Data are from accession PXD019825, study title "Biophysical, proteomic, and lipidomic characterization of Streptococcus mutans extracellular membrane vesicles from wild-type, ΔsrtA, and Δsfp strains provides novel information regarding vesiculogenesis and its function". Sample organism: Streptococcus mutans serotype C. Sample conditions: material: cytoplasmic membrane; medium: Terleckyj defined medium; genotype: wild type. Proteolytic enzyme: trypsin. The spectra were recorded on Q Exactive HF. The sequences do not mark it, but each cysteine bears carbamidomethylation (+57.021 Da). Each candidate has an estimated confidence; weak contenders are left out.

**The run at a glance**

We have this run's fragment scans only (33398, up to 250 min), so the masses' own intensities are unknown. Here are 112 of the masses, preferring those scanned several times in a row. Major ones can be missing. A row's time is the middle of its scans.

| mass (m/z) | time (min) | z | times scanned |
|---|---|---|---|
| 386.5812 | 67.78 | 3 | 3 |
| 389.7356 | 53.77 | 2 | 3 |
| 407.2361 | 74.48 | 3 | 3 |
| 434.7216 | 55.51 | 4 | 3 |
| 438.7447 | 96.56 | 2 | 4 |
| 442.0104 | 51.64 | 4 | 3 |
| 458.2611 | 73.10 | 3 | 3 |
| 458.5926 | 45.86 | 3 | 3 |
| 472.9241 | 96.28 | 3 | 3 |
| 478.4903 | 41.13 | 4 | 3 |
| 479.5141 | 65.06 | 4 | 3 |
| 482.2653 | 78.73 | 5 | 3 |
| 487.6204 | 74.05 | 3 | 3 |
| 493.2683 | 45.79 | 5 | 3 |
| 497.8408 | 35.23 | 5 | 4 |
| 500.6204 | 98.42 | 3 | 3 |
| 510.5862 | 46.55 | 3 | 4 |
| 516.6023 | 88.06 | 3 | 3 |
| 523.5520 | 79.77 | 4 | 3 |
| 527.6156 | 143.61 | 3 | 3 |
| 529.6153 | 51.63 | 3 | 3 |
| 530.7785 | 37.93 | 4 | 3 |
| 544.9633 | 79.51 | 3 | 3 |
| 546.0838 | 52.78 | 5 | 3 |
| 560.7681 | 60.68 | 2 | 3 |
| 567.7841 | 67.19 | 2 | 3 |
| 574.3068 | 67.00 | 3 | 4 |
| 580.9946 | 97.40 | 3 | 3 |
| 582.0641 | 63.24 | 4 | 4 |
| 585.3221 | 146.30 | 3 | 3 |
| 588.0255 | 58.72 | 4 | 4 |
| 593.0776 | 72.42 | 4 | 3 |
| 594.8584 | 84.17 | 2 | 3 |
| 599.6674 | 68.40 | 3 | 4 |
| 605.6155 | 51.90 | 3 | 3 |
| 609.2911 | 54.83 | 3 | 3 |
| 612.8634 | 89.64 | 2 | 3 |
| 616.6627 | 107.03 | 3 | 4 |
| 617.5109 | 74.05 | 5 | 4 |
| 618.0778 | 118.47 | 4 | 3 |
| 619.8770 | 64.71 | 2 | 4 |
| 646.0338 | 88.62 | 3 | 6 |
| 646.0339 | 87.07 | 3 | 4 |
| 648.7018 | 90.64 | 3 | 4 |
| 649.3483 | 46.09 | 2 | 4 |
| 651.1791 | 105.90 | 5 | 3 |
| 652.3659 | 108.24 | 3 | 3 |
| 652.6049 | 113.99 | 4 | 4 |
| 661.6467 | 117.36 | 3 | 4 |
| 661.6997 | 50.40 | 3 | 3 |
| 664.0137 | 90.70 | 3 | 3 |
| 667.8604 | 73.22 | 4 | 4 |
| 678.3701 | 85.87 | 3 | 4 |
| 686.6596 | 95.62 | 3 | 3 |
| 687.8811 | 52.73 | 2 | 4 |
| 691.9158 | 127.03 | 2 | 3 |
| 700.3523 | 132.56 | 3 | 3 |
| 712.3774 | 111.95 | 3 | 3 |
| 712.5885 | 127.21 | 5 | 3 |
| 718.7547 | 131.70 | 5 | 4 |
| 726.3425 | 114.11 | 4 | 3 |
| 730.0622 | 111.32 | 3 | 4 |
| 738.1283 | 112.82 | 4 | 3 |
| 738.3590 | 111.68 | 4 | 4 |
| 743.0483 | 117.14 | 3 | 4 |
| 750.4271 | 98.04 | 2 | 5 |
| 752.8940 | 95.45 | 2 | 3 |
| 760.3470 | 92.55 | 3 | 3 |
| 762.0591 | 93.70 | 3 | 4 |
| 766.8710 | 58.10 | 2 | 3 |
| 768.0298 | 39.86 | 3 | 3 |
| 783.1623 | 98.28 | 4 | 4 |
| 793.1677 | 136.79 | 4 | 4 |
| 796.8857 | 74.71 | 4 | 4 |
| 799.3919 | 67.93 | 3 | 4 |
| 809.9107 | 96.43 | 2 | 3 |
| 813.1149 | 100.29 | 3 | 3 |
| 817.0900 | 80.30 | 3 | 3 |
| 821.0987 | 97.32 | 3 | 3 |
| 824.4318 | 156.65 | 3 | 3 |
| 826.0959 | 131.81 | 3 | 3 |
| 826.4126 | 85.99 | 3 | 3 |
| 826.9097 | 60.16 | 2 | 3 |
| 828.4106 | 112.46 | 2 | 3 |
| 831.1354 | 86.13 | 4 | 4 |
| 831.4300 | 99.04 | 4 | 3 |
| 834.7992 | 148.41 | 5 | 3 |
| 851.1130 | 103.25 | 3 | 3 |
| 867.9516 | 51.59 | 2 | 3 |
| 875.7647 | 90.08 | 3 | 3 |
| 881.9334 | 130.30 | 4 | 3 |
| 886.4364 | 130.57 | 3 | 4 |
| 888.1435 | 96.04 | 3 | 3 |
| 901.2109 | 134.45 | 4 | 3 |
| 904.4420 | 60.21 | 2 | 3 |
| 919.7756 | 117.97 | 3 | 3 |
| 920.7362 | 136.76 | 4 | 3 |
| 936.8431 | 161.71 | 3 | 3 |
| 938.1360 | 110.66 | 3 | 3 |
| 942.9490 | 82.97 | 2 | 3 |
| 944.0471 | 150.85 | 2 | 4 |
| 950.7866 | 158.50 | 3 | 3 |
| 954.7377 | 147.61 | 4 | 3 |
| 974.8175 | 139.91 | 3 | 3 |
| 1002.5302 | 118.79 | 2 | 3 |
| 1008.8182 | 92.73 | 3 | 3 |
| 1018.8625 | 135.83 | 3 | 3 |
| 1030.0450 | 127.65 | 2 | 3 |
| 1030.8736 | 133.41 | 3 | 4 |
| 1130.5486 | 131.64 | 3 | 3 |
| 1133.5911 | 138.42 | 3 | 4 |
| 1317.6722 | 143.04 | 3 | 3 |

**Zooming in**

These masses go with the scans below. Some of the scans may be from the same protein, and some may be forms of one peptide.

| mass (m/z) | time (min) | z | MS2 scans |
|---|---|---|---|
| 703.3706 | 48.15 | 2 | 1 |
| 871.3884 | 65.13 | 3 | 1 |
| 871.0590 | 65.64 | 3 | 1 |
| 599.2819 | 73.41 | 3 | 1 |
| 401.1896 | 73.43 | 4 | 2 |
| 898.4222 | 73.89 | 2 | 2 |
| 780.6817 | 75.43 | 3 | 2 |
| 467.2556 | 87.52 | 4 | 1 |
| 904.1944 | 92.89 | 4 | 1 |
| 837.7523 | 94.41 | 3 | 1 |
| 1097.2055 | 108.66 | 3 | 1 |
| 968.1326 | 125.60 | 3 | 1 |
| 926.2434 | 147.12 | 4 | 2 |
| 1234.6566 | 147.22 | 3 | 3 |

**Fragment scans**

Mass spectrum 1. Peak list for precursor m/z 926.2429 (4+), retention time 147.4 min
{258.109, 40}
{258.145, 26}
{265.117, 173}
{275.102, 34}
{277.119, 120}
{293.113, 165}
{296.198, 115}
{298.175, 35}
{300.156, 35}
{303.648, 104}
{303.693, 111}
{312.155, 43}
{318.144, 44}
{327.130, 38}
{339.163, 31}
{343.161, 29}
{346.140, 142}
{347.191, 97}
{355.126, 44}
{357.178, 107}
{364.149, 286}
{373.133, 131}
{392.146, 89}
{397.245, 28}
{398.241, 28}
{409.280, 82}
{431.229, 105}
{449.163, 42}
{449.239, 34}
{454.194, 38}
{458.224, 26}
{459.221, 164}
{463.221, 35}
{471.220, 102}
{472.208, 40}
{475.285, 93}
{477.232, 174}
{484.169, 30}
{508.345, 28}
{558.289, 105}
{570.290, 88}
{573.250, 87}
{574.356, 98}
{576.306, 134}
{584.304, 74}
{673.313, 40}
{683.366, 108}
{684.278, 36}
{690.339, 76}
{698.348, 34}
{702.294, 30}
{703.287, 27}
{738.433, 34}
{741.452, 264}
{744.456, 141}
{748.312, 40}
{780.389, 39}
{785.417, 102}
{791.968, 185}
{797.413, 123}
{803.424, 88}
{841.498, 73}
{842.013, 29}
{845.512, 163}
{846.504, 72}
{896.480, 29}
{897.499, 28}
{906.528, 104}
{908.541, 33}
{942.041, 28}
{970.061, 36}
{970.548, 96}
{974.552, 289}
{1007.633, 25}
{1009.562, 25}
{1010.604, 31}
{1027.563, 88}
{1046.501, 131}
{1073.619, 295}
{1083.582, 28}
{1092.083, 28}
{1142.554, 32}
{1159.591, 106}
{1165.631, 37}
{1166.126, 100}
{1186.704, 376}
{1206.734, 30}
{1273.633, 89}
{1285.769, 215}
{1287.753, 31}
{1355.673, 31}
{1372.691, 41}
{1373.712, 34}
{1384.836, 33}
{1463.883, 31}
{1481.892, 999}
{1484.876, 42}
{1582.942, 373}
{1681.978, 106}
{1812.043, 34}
Interpreted peaks: 347.191 = y3 +AEK | 475.285 = y4 +K | 574.356 = y5 +V | 744.456 = y7 +GI | 845.512 = y8 +T | 974.552 = y9 +E | 1073.619 = y10 +V | 1186.704 = y11 +L | 1285.769 = y12 +V | 1384.836 = y13 +V | 1481.892 = y14 +P | 741.452 = y14²⁺ | 1582.942 = y15 +T | 791.968 = y15²⁺ | 1681.978 = y16 +V | 841.498 = y16²⁺ | 970.061 = y19²⁺ +GAE | 1027.563 = y20²⁺ +D | 1092.083 = y21²⁺ +E | 1165.631 = y22²⁺ +F | 293.113 = b2 +EY | 364.149 = b3 +A | 477.232 = b4 +L | 576.306 = b5 +V | 690.339 = b6 +N | 803.424 = b7 +L | 1046.501 = b9 +DQ | 1159.591 = b10 +L | 1273.633 = b11 +N | 1372.691 = b12 +V | 258.145 = y2-H2O | 1463.883 = y14-H2O | 897.499 = y17-NH3²⁺ | 1083.582 = y21-NH3²⁺ | 275.102 = b2-H2O | 346.140 = b3-H2O | 459.221 = b4-H2O | 558.289 = b5-H2O | 673.313 = b6-NH3 | 785.417 = b7-H2O | 1142.554 = b10-NH3 | 1355.673 = b12-NH3 | 265.117 = a2 | 449.239 = a4 | 258.109 = int(GAE) | 277.119 = int(FE) | 296.198 = int(PVV) | 298.175 = int(VTP) | 300.156 = int(AEV) | 343.161 = int(NLD) | 357.178 = int(LDQ) | 373.133 = int(EDGA) | 392.146 = int(FED) | 397.245 = int(VTPV) | 398.241 = int(ALVN) | 409.280 = int(PVVL) | 449.163 = int(FEDG) | 471.220 = int(NLDQ) | 508.345 = int(PVVLV) | 1166.126 = y22²⁺+i
Assignment: EYALVNLDQLNVFEDGAEVTPVVLVETGIVKAEK
ID confidence: very high, 99%
Lower-ranked matches: nothing close

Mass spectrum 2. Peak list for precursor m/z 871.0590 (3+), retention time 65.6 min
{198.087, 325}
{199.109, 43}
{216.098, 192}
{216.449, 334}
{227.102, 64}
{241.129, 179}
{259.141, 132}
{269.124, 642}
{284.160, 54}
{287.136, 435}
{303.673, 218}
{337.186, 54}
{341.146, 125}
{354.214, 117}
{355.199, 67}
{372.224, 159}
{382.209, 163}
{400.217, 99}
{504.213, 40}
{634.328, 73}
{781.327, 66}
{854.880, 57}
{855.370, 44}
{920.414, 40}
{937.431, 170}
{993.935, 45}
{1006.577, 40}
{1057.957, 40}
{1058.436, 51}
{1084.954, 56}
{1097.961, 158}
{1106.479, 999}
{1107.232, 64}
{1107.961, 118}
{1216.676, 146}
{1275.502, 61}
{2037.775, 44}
Interpreted peaks: 634.328 = y5 | 937.431 = y8 +TSD | 781.327 = y14²⁺ | 854.880 = y15²⁺ +F | 1057.957 = y18²⁺ +ENY | 1106.479 = y19²⁺ +P | 216.098 = b3 +GGT | 287.136 = b4 +A | 400.217 = b5 +I | 920.414 = y8-NH3 | 1097.961 = y19-NH3²⁺ | 198.087 = b3-H2O | 269.124 = b4-H2O | 382.209 = b5-H2O | 259.141 = a4 | 372.224 = a5 | 199.109 = int(PE-CO) | 227.102 = int(PE) | 341.146 = int(PEN) | 504.213 = int(PENY)
Assignment: GGTAIPENYFTTGYSDTSDTSRDR
ID confidence: high, 90%
Lower-ranked matches: nothing close

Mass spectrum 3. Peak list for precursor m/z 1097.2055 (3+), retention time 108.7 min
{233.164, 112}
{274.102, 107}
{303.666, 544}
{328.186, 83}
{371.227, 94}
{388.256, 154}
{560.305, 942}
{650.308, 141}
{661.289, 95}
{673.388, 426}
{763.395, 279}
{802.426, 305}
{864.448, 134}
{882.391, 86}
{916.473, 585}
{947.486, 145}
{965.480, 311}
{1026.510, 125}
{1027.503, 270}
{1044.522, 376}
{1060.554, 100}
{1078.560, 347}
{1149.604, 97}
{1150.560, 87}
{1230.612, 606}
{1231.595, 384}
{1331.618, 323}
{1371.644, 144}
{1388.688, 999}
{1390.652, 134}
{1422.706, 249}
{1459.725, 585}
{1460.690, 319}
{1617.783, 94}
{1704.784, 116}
Interpreted peaks: 388.256 = y3 +QLK | 560.305 = y5 +GD | 673.388 = y6 +L | 802.426 = y7 +E | 916.473 = y8 +N | 1044.522 = y9 +Q | 1230.612 = y10 +W | 1388.688 = y12 +GT | 1459.725 = y13 +A | 1617.783 = y15 +SA | 650.308 = b6 | 763.395 = b7 +L | 864.448 = b8 +T | 965.480 = b9 +T | 1078.560 = b10 +I | 1149.604 = b11 +A | 1422.706 = b14 +TGD | 371.227 = y3-NH3 | 328.186 = y6-H2O²⁺ | 1026.510 = y9-H2O | 1027.503 = y9-NH3 | 1371.644 = y12-NH3 | 947.486 = b9-H2O | 1060.554 = b10-H2O | 274.102 = int(TGD)
Assignment: ATSKFDLTTIATGDYSSAAGTWQNELGDQLK
ID confidence: very high, 99%
Lower-ranked matches: nothing close

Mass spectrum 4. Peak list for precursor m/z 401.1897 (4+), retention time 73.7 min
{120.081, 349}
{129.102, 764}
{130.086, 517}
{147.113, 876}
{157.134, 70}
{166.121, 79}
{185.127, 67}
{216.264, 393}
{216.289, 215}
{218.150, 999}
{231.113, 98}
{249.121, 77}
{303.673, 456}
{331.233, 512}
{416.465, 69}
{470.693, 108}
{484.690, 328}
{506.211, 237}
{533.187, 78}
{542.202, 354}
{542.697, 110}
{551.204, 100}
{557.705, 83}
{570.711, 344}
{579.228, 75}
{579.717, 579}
Interpreted peaks: nothing assigned
Assignment: none found

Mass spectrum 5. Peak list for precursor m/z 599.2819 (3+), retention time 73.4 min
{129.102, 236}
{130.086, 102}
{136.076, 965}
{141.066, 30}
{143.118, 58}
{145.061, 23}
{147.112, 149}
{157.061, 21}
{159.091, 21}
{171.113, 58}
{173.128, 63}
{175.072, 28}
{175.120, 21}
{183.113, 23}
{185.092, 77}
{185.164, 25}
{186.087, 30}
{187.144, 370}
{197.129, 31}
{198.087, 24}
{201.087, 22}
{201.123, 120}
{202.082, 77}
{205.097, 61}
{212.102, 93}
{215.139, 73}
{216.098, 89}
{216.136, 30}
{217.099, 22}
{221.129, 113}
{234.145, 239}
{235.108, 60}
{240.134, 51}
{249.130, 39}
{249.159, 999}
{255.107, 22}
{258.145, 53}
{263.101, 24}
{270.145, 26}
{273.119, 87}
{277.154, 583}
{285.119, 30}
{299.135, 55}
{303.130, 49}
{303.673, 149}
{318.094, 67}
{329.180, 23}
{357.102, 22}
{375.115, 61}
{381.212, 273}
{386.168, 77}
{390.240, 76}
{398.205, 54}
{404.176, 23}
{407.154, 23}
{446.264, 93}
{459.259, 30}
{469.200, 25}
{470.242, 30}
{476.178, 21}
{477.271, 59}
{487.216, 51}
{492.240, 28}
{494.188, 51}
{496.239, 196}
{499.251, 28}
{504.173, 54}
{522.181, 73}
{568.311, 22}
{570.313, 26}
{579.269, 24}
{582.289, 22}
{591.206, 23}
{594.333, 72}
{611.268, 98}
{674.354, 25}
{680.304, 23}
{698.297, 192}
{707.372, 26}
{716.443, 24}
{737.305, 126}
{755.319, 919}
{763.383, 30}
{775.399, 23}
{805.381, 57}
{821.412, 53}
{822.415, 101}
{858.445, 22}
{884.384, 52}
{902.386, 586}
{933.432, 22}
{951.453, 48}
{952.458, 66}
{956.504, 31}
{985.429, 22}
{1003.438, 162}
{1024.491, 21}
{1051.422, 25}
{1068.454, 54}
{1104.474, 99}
Interpreted peaks: 147.112 = y1 +K | 234.145 = y2 +S | 381.212 = y3 +F | 496.239 = y4 +D | 611.268 = y5 +D | 698.297 = y6 +S | 755.319 = y7 +G | 902.386 = y8 +F | 1003.438 = y9 +T | 1104.474 = y10 +T | 277.154 = b2 +LY | 390.240 = b3 +I | 477.271 = b4 +S | 129.102 = y1-H2O | 130.086 = y1-NH3 | 216.136 = y2-H2O | 737.305 = y7-H2O | 884.384 = y8-H2O | 985.429 = y9-H2O | 459.259 = b4-H2O | 674.354 = b6-H2O | 775.399 = b7-H2O | 1024.491 = b9-NH3 | 249.159 = a2 | 145.061 = int(GS) | 157.061 = int(SS-H2O) | 173.128 = int(IS-CO) | 175.072 = int(SS) | 183.113 = int(IS-H2O) | 198.087 = int(SQ-H2O) | 201.123 = int(IS) | 205.097 = int(FG) | 216.098 = int(SQ) | 217.099 = int(FS-H2O) | 235.108 = int(FS) | 263.101 = int(DF) | 285.119 = int(SSQ-H2O) | 303.130 = int(SSQ) | 318.094 = int(SDD) | 375.115 = int(GSDD) | 404.176 = int(SSQT) | 407.154 = int(FGSD) | 136.076 = imm(Y)
Assignment: LYISSQTTFGSDDFSK
ID confidence: very high, 99%
Lower-ranked matches: nothing close
Apparently also in the isolation window: TLNSAVANAENNFGLEK (3+), giving 215.139 = b2 | 329.180 = b3 | 446.264 = y4 | 707.372 = y6 | 821.412 = y7

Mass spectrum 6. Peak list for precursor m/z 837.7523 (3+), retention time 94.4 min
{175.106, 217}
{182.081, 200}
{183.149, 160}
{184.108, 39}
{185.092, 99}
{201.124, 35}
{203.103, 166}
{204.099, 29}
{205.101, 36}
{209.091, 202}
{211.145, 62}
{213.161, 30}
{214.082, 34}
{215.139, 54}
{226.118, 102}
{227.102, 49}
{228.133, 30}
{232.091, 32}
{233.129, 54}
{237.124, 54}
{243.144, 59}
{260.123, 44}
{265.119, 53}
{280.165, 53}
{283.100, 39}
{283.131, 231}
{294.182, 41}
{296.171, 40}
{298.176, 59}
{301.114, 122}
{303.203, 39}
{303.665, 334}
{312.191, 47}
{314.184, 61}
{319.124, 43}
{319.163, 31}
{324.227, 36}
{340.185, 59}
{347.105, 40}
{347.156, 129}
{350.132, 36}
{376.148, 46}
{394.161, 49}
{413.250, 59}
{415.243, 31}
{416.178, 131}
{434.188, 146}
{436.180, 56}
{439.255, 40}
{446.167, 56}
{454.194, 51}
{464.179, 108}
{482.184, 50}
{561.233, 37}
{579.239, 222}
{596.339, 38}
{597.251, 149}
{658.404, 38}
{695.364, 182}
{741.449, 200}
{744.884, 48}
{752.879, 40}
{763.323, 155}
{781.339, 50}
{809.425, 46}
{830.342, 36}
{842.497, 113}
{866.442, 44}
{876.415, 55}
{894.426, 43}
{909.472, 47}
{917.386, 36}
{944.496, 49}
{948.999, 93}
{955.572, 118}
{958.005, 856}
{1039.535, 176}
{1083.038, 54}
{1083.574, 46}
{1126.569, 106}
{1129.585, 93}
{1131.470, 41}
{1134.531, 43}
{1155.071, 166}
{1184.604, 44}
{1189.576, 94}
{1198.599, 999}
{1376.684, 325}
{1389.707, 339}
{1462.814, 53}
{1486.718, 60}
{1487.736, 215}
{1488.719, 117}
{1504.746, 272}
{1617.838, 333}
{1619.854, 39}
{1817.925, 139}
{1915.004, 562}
Interpreted peaks: nothing assigned
Assignment: no reliable match

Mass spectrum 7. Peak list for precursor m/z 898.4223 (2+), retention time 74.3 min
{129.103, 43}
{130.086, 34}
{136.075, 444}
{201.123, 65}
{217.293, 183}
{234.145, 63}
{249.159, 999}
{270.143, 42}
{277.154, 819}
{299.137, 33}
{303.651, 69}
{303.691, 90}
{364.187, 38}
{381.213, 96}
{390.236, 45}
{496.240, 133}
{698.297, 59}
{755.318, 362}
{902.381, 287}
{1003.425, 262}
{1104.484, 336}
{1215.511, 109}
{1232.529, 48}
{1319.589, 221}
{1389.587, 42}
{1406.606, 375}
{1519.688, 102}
Same neutral mass as scan 5, at another charge. The peaks in common include that scan's y2, y3, y4, y6, y7, y8, y9 and y10.
Interpreted peaks: 234.145 = y2 +SK | 381.213 = y3 +F | 496.240 = y4 +D | 698.297 = y6 +SD | 755.318 = y7 +G | 902.381 = y8 +F | 1003.425 = y9 +T | 1104.484 = y10 +T | 1232.529 = y11 +Q | 1406.606 = y13 +SS | 1519.688 = y14 +I | 277.154 = b2 +LY | 390.236 = b3 +I | 129.103 = y1-H2O | 130.086 = y1-NH3 | 364.187 = y3-NH3 | 1215.511 = y11-NH3 | 1389.587 = y13-NH3 | 249.159 = a2 | 201.123 = int(IS) | 136.075 = imm(Y)
Assignment: LYISSQTTFGSDDFSK
ID confidence: very high, 99%
Lower-ranked matches: nothing close

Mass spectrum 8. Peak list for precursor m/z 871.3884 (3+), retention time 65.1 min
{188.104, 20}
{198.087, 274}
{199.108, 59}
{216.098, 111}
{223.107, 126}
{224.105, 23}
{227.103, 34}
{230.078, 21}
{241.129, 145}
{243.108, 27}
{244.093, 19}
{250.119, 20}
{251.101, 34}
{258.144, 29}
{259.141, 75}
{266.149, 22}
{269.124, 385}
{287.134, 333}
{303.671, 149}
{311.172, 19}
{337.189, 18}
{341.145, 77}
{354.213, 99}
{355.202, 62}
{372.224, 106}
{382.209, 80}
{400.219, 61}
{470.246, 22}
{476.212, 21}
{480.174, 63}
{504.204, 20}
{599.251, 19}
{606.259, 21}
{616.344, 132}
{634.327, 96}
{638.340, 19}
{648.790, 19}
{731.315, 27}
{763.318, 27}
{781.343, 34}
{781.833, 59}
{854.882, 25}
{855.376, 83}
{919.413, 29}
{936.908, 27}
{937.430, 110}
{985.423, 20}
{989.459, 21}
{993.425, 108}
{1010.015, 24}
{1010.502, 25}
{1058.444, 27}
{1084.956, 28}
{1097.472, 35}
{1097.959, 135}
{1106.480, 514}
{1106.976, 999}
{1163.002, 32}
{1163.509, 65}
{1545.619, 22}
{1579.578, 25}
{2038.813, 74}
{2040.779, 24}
Interpreted peaks: 634.327 = y5 | 937.430 = y8 +TSD | 781.343 = y14²⁺ | 854.882 = y15²⁺ +F | 993.425 = y17²⁺ +NY | 1106.480 = y19²⁺ +PE | 1163.002 = y20²⁺ +I | 216.098 = b3 +GGT | 287.134 = b4 +A | 400.219 = b5 +I | 919.413 = y8-H2O | 1097.472 = y19-H2O²⁺ | 1097.959 = y19-NH3²⁺ | 198.087 = b3-H2O | 269.124 = b4-H2O | 382.209 = b5-H2O | 188.104 = a3 | 259.141 = a4 | 372.224 = a5 | 199.108 = int(PE-CO) | 223.107 = int(YS-CO) | 227.103 = int(PE) | 244.093 = int(EN) | 251.101 = int(YS) | 341.145 = int(PEN) | 1106.976 = y19²⁺+i | 1163.509 = y20²⁺+i
Assignment: GGTAIPENYFTTGYSDTSDTSRDR isolated at M+1
ID confidence: moderate, 80%
Lower-ranked matches: GGTAIPEN[Deamidated]YFTTGYSDTSDTSRDR, very low, 10%

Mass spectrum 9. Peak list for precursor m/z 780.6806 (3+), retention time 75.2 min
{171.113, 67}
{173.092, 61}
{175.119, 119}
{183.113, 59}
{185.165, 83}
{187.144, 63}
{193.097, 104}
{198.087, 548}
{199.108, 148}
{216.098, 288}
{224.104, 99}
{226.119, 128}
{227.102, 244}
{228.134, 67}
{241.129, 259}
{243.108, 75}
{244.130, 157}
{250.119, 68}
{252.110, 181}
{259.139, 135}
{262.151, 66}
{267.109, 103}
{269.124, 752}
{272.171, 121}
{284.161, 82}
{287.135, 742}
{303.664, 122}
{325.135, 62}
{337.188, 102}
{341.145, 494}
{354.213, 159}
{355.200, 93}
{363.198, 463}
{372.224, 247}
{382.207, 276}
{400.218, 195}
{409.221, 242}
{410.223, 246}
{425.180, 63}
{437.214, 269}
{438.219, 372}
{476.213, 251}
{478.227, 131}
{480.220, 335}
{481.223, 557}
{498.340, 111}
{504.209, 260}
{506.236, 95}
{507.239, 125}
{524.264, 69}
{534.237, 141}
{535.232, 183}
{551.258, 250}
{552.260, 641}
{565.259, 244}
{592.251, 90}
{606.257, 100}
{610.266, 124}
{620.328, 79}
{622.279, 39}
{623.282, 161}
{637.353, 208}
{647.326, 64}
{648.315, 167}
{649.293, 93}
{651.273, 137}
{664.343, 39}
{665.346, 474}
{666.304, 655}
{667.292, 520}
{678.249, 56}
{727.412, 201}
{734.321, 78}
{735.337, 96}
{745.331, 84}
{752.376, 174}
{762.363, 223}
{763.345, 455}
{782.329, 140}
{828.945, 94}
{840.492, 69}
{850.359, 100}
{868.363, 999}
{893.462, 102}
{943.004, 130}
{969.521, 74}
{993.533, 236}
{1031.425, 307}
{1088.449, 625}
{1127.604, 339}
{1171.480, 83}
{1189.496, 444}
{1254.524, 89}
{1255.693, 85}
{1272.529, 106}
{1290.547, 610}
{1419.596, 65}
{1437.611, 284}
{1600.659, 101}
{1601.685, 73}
Relative to scan 2, the neutral mass is about 271.14 Da lighter. Recurring here: scan 2's b3, b4 and b5. Shifted by that mass: that scan's y5 to 363.198 (y3 here), y8 to 666.304 (y6 here).
Interpreted peaks: 175.119 = y1 +R | 262.151 = y2 +S | 363.198 = y3 +T | 478.227 = y4 +D | 565.259 = y5 +S | 666.304 = y6 +T | 868.363 = y8 +SD | 1031.425 = y9 +Y | 1088.449 = y10 +G | 1189.496 = y11 +T | 1290.547 = y12 +T | 1437.611 = y13 +F | 216.098 = b3 +GGT | 287.135 = b4 +A | 400.218 = b5 +I | 850.359 = y8-H2O | 1171.480 = y11-H2O | 1272.529 = y12-H2O | 1419.596 = y13-H2O | 198.087 = b3-H2O | 269.124 = b4-H2O | 382.207 = b5-H2O | 259.139 = a4 | 372.224 = a5 | 341.145 = int(PEN) | 425.180 = int(NYF) | 504.209 = int(PENY) | 651.273 = int(PENYF)
Assignment: GGTAIPENYFTTGYSDTSDTSR
ID confidence: very high, 99%
Lower-ranked matches: nothing close

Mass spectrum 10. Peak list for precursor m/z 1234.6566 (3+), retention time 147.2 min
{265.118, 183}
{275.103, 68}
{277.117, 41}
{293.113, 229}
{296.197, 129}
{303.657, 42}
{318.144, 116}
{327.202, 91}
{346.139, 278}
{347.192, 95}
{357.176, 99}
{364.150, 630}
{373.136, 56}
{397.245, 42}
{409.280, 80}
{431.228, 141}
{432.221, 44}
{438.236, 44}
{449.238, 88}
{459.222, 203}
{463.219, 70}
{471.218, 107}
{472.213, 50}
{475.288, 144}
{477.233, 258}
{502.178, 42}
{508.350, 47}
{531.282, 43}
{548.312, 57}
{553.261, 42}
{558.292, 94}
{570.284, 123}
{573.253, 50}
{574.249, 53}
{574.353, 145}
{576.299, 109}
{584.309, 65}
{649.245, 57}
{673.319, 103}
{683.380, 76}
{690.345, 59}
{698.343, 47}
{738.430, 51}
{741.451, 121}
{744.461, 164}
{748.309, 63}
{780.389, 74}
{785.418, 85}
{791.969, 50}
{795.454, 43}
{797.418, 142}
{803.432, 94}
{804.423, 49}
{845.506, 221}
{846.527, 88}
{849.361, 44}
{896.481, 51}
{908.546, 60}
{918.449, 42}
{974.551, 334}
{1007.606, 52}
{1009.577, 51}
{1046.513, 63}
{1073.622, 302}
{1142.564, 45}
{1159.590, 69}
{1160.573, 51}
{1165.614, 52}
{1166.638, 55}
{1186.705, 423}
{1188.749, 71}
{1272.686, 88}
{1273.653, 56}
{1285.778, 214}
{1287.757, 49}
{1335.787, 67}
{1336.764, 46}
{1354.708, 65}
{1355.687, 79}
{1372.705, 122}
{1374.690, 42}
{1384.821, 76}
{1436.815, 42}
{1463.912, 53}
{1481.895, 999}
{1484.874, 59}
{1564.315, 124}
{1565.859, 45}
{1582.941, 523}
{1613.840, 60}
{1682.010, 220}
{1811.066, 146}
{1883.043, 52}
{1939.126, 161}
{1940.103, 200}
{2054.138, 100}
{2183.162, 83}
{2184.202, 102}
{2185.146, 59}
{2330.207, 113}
Same neutral mass as scan 1, in a different charge state and at about the same time. Shared peaks include scan 1's y12, y13, y14, y14²⁺, y15, y15²⁺, y16 and y22²⁺.
Interpreted peaks: 347.192 = y3 +AEK | 475.288 = y4 +K | 574.353 = y5 +V | 744.461 = y7 +GI | 845.506 = y8 +T | 974.551 = y9 +E | 1073.622 = y10 +V | 1186.705 = y11 +L | 1285.778 = y12 +V | 1384.821 = y13 +V | 1481.895 = y14 +P | 741.451 = y14²⁺ | 1582.941 = y15 +T | 791.969 = y15²⁺ | 1682.010 = y16 +V | 1811.066 = y17 +E | 1939.126 = y19 +GA | 2054.138 = y20 +D | 2183.162 = y21 +E | 2330.207 = y22 +F | 1165.614 = y22²⁺ | 293.113 = b2 +EY | 364.150 = b3 +A | 477.233 = b4 +L | 576.299 = b5 +V | 690.345 = b6 +N | 803.432 = b7 +L | 918.449 = b8 +D | 1046.513 = b9 +Q | 1159.590 = b10 +L | 1273.653 = b11 +N | 1372.705 = b12 +V | 275.103 = b2-H2O | 346.139 = b3-H2O | 459.222 = b4-H2O | 558.292 = b5-H2O | 673.319 = b6-NH3 | 785.418 = b7-H2O | 1142.564 = b10-NH3 | 1354.708 = b12-H2O | 1355.687 = b12-NH3 | 265.118 = a2 | 449.238 = a4 | 277.117 = int(FE) | 296.197 = int(PVV) | 327.202 = int(LVN) | 357.176 = int(LDQ) | 373.136 = int(EDGA) | 397.245 = int(VTPV) | 409.280 = int(PVVL) | 471.218 = int(NLDQ) | 508.350 = int(PVVLV)
Assignment: EYALVNLDQLNVFEDGAEVTPVVLVETGIVKAEK
ID confidence: very high, 99%
Lower-ranked matches: nothing close

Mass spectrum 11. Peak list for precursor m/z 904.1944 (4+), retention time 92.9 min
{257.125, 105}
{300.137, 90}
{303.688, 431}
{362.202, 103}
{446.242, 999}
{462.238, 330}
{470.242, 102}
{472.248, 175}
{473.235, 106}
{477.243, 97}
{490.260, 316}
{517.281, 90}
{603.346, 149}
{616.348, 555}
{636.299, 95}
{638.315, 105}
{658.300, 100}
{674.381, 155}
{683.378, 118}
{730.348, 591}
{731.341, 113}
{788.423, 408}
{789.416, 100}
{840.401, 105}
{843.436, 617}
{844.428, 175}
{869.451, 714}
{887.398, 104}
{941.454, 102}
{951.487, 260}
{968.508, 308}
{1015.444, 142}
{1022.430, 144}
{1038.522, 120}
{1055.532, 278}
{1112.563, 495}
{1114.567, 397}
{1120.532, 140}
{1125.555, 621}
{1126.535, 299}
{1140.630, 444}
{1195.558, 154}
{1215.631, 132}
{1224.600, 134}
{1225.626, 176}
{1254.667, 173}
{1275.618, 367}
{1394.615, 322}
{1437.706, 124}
Interpreted peaks: nothing assigned
Assignment: no peptide assigned

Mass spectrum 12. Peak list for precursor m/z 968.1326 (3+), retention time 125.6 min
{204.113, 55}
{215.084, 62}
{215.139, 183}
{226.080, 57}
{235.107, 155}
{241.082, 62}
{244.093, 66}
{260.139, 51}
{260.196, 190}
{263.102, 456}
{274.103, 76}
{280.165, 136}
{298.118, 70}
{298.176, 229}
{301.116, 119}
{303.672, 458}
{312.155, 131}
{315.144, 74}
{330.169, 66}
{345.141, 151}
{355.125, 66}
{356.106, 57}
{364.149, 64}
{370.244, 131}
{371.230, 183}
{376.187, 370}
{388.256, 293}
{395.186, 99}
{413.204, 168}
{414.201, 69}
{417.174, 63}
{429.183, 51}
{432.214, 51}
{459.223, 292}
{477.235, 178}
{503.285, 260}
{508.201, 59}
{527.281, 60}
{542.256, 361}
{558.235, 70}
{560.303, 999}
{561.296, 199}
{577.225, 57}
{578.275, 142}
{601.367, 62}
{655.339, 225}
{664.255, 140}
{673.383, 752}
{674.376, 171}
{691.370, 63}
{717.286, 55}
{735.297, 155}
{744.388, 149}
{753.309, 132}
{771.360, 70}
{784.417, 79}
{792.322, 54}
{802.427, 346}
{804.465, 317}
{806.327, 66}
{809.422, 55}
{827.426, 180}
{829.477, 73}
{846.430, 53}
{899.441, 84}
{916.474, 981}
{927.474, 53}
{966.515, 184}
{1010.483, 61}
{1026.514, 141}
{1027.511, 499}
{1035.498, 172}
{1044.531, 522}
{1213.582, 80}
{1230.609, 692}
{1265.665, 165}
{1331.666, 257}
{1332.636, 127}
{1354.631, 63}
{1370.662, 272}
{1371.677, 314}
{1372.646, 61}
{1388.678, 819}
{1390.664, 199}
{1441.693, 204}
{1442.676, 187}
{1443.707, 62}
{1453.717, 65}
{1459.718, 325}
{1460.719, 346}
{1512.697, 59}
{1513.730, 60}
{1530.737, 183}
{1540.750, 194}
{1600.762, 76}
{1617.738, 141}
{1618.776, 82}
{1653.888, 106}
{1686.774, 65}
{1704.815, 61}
Relative to scan 3, this peptide measures about 387.22 Da lighter. Recurring here: scan 3's y5, y6, y7, y8, y9, y10, y12 and y13. Moved by the same mass: that scan's b7 to 376.187 (b3 here), b8 to 477.235 (b4 here), b9 to 578.275 (b5 here), b14 to 1035.498 (b10 here).
Interpreted peaks: 260.196 = y2 +LK | 388.256 = y3 +Q | 503.285 = y4 +D | 560.303 = y5 +G | 673.383 = y6 +L | 802.427 = y7 +E | 916.474 = y8 +N | 1044.531 = y9 +Q | 1230.609 = y10 +W | 1331.666 = y11 +T | 1388.678 = y12 +G | 1459.718 = y13 +A | 1704.815 = y16 +SSA | 1213.582 = y23²⁺ | 263.102 = b2 +FD | 376.187 = b3 +L | 477.235 = b4 +T | 578.275 = b5 +T | 691.370 = b6 +I | 1035.498 = b10 | 370.244 = y3-H2O | 371.230 = y3-NH3 | 784.417 = y7-H2O | 899.441 = y8-NH3 | 1026.514 = y9-H2O | 1027.511 = y9-NH3 | 1370.662 = y12-H2O | 1441.693 = y13-H2O | 1442.676 = y13-NH3 | 1513.730 = y14-NH3 | 1600.762 = y15-NH3 | 459.223 = b4-H2O | 744.388 = b7-H2O | 235.107 = a2 | 215.139 = int(LT) | 226.080 = int(NE-H2O) | 244.093 = int(NE) | 274.103 = int(TGD) | 301.116 = int(GDQ) | 315.144 = int(WQ) | 345.141 = int(ATGD) | 1371.677 = y12-H2O+i | 1460.719 = y13+i
Assignment: FDLTTIATGDYSSAAGTWQNELGDQLK
ID confidence: very high, 99%
Lower-ranked matches: nothing close

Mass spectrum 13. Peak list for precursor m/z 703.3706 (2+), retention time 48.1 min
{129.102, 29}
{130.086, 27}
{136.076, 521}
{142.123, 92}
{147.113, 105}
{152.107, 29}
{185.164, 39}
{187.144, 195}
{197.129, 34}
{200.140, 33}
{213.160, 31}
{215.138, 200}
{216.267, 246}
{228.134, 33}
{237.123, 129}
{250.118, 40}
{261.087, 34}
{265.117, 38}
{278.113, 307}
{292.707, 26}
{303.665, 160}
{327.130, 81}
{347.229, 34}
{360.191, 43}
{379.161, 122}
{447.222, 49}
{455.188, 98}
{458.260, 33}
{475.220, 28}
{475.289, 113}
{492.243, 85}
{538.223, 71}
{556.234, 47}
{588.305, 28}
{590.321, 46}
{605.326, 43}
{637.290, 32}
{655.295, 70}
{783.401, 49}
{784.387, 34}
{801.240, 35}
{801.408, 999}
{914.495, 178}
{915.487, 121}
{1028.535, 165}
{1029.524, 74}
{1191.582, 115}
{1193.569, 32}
Interpreted peaks: 147.113 = y1 +K | 347.229 = y3 +TV | 475.289 = y4 +Q | 590.321 = y5 +D | 801.408 = y7 +PN | 914.495 = y8 +L | 1028.535 = y9 +N | 1191.582 = y10 +Y | 215.138 = b2 +LT | 492.243 = b4 +YN | 605.326 = b5 +L | 129.102 = y1-H2O | 130.086 = y1-NH3 | 458.260 = y4-NH3 | 783.401 = y7-H2O | 784.387 = y7-NH3 | 197.129 = b2-H2O | 360.191 = b3-H2O | 475.220 = b4-NH3 | 588.305 = b5-NH3 | 187.144 = a2 | 200.140 = int(NL-CO) | 228.134 = int(NL) | 237.123 = int(TY-CO) | 250.118 = int(YN-CO) | 265.117 = int(TY) | 278.113 = int(YN) | 327.130 = int(PND) | 379.161 = int(TYN) | 455.188 = int(PNDQ) | 556.234 = int(PNDQT) | 136.076 = imm(Y)
Assignment: LTYNLPNDQTVK
ID confidence: very high, 99%
Lower-ranked matches: nothing close

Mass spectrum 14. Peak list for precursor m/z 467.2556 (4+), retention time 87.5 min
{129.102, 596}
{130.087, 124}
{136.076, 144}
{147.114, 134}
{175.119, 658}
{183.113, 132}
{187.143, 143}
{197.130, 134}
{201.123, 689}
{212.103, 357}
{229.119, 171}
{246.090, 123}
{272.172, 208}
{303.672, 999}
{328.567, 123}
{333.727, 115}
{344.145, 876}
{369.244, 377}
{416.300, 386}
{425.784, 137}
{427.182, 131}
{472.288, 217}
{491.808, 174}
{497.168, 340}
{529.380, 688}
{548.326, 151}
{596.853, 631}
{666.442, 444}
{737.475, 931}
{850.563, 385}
Interpreted peaks: nothing assigned
Assignment: unidentified

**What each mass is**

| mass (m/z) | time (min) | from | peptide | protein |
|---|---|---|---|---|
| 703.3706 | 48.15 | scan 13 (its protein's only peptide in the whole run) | LTYNLPNDQTVK | CHAP domain-containing protein (A0AAX1K431) (rests on one peptide) |
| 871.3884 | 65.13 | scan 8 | GGTAIPENYFTTGYSDTSDTSRDR isolated at M+1 (uncertain) | DUF6287 domain-containing protein (A0A0H5ATQ9) |
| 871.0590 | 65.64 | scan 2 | GGTAIPENYFTTGYSDTSDTSRDR | DUF6287 domain-containing protein (A0A0H5ATQ9) |
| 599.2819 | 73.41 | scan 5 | LYISSQTTFGSDDFSK | DUF6287 domain-containing protein (A0A0H5ATQ9) |
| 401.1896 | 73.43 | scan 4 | unassigned | - |
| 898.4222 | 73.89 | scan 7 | LYISSQTTFGSDDFSK | DUF6287 domain-containing protein (A0A0H5ATQ9) |
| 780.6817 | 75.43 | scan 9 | GGTAIPENYFTTGYSDTSDTSR | DUF6287 domain-containing protein (A0A0H5ATQ9) |
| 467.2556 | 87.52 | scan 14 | unassigned | - |
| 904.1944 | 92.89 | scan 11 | unassigned | - |
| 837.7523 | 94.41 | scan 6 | unassigned | - |
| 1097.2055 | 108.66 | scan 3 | ATSKFDLTTIATGDYSSAAGTWQNELGDQLK | DUF6287 domain-containing protein (A0A0H5ATQ9) |
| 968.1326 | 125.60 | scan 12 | FDLTTIATGDYSSAAGTWQNELGDQLK | DUF6287 domain-containing protein (A0A0H5ATQ9) |
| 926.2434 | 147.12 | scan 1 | EYALVNLDQLNVFEDGAEVTPVVLVETGIVKAEK | rplO |
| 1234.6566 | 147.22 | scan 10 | EYALVNLDQLNVFEDGAEVTPVVLVETGIVKAEK | rplO |

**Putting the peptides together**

- Scans 2, 3, 5, 7, 8, 9 and 12: 5 peptides of DUF6287 domain-containing protein (A0A0H5ATQ9). These scans cover residues 75-105 and 155-194 of its 202 residues.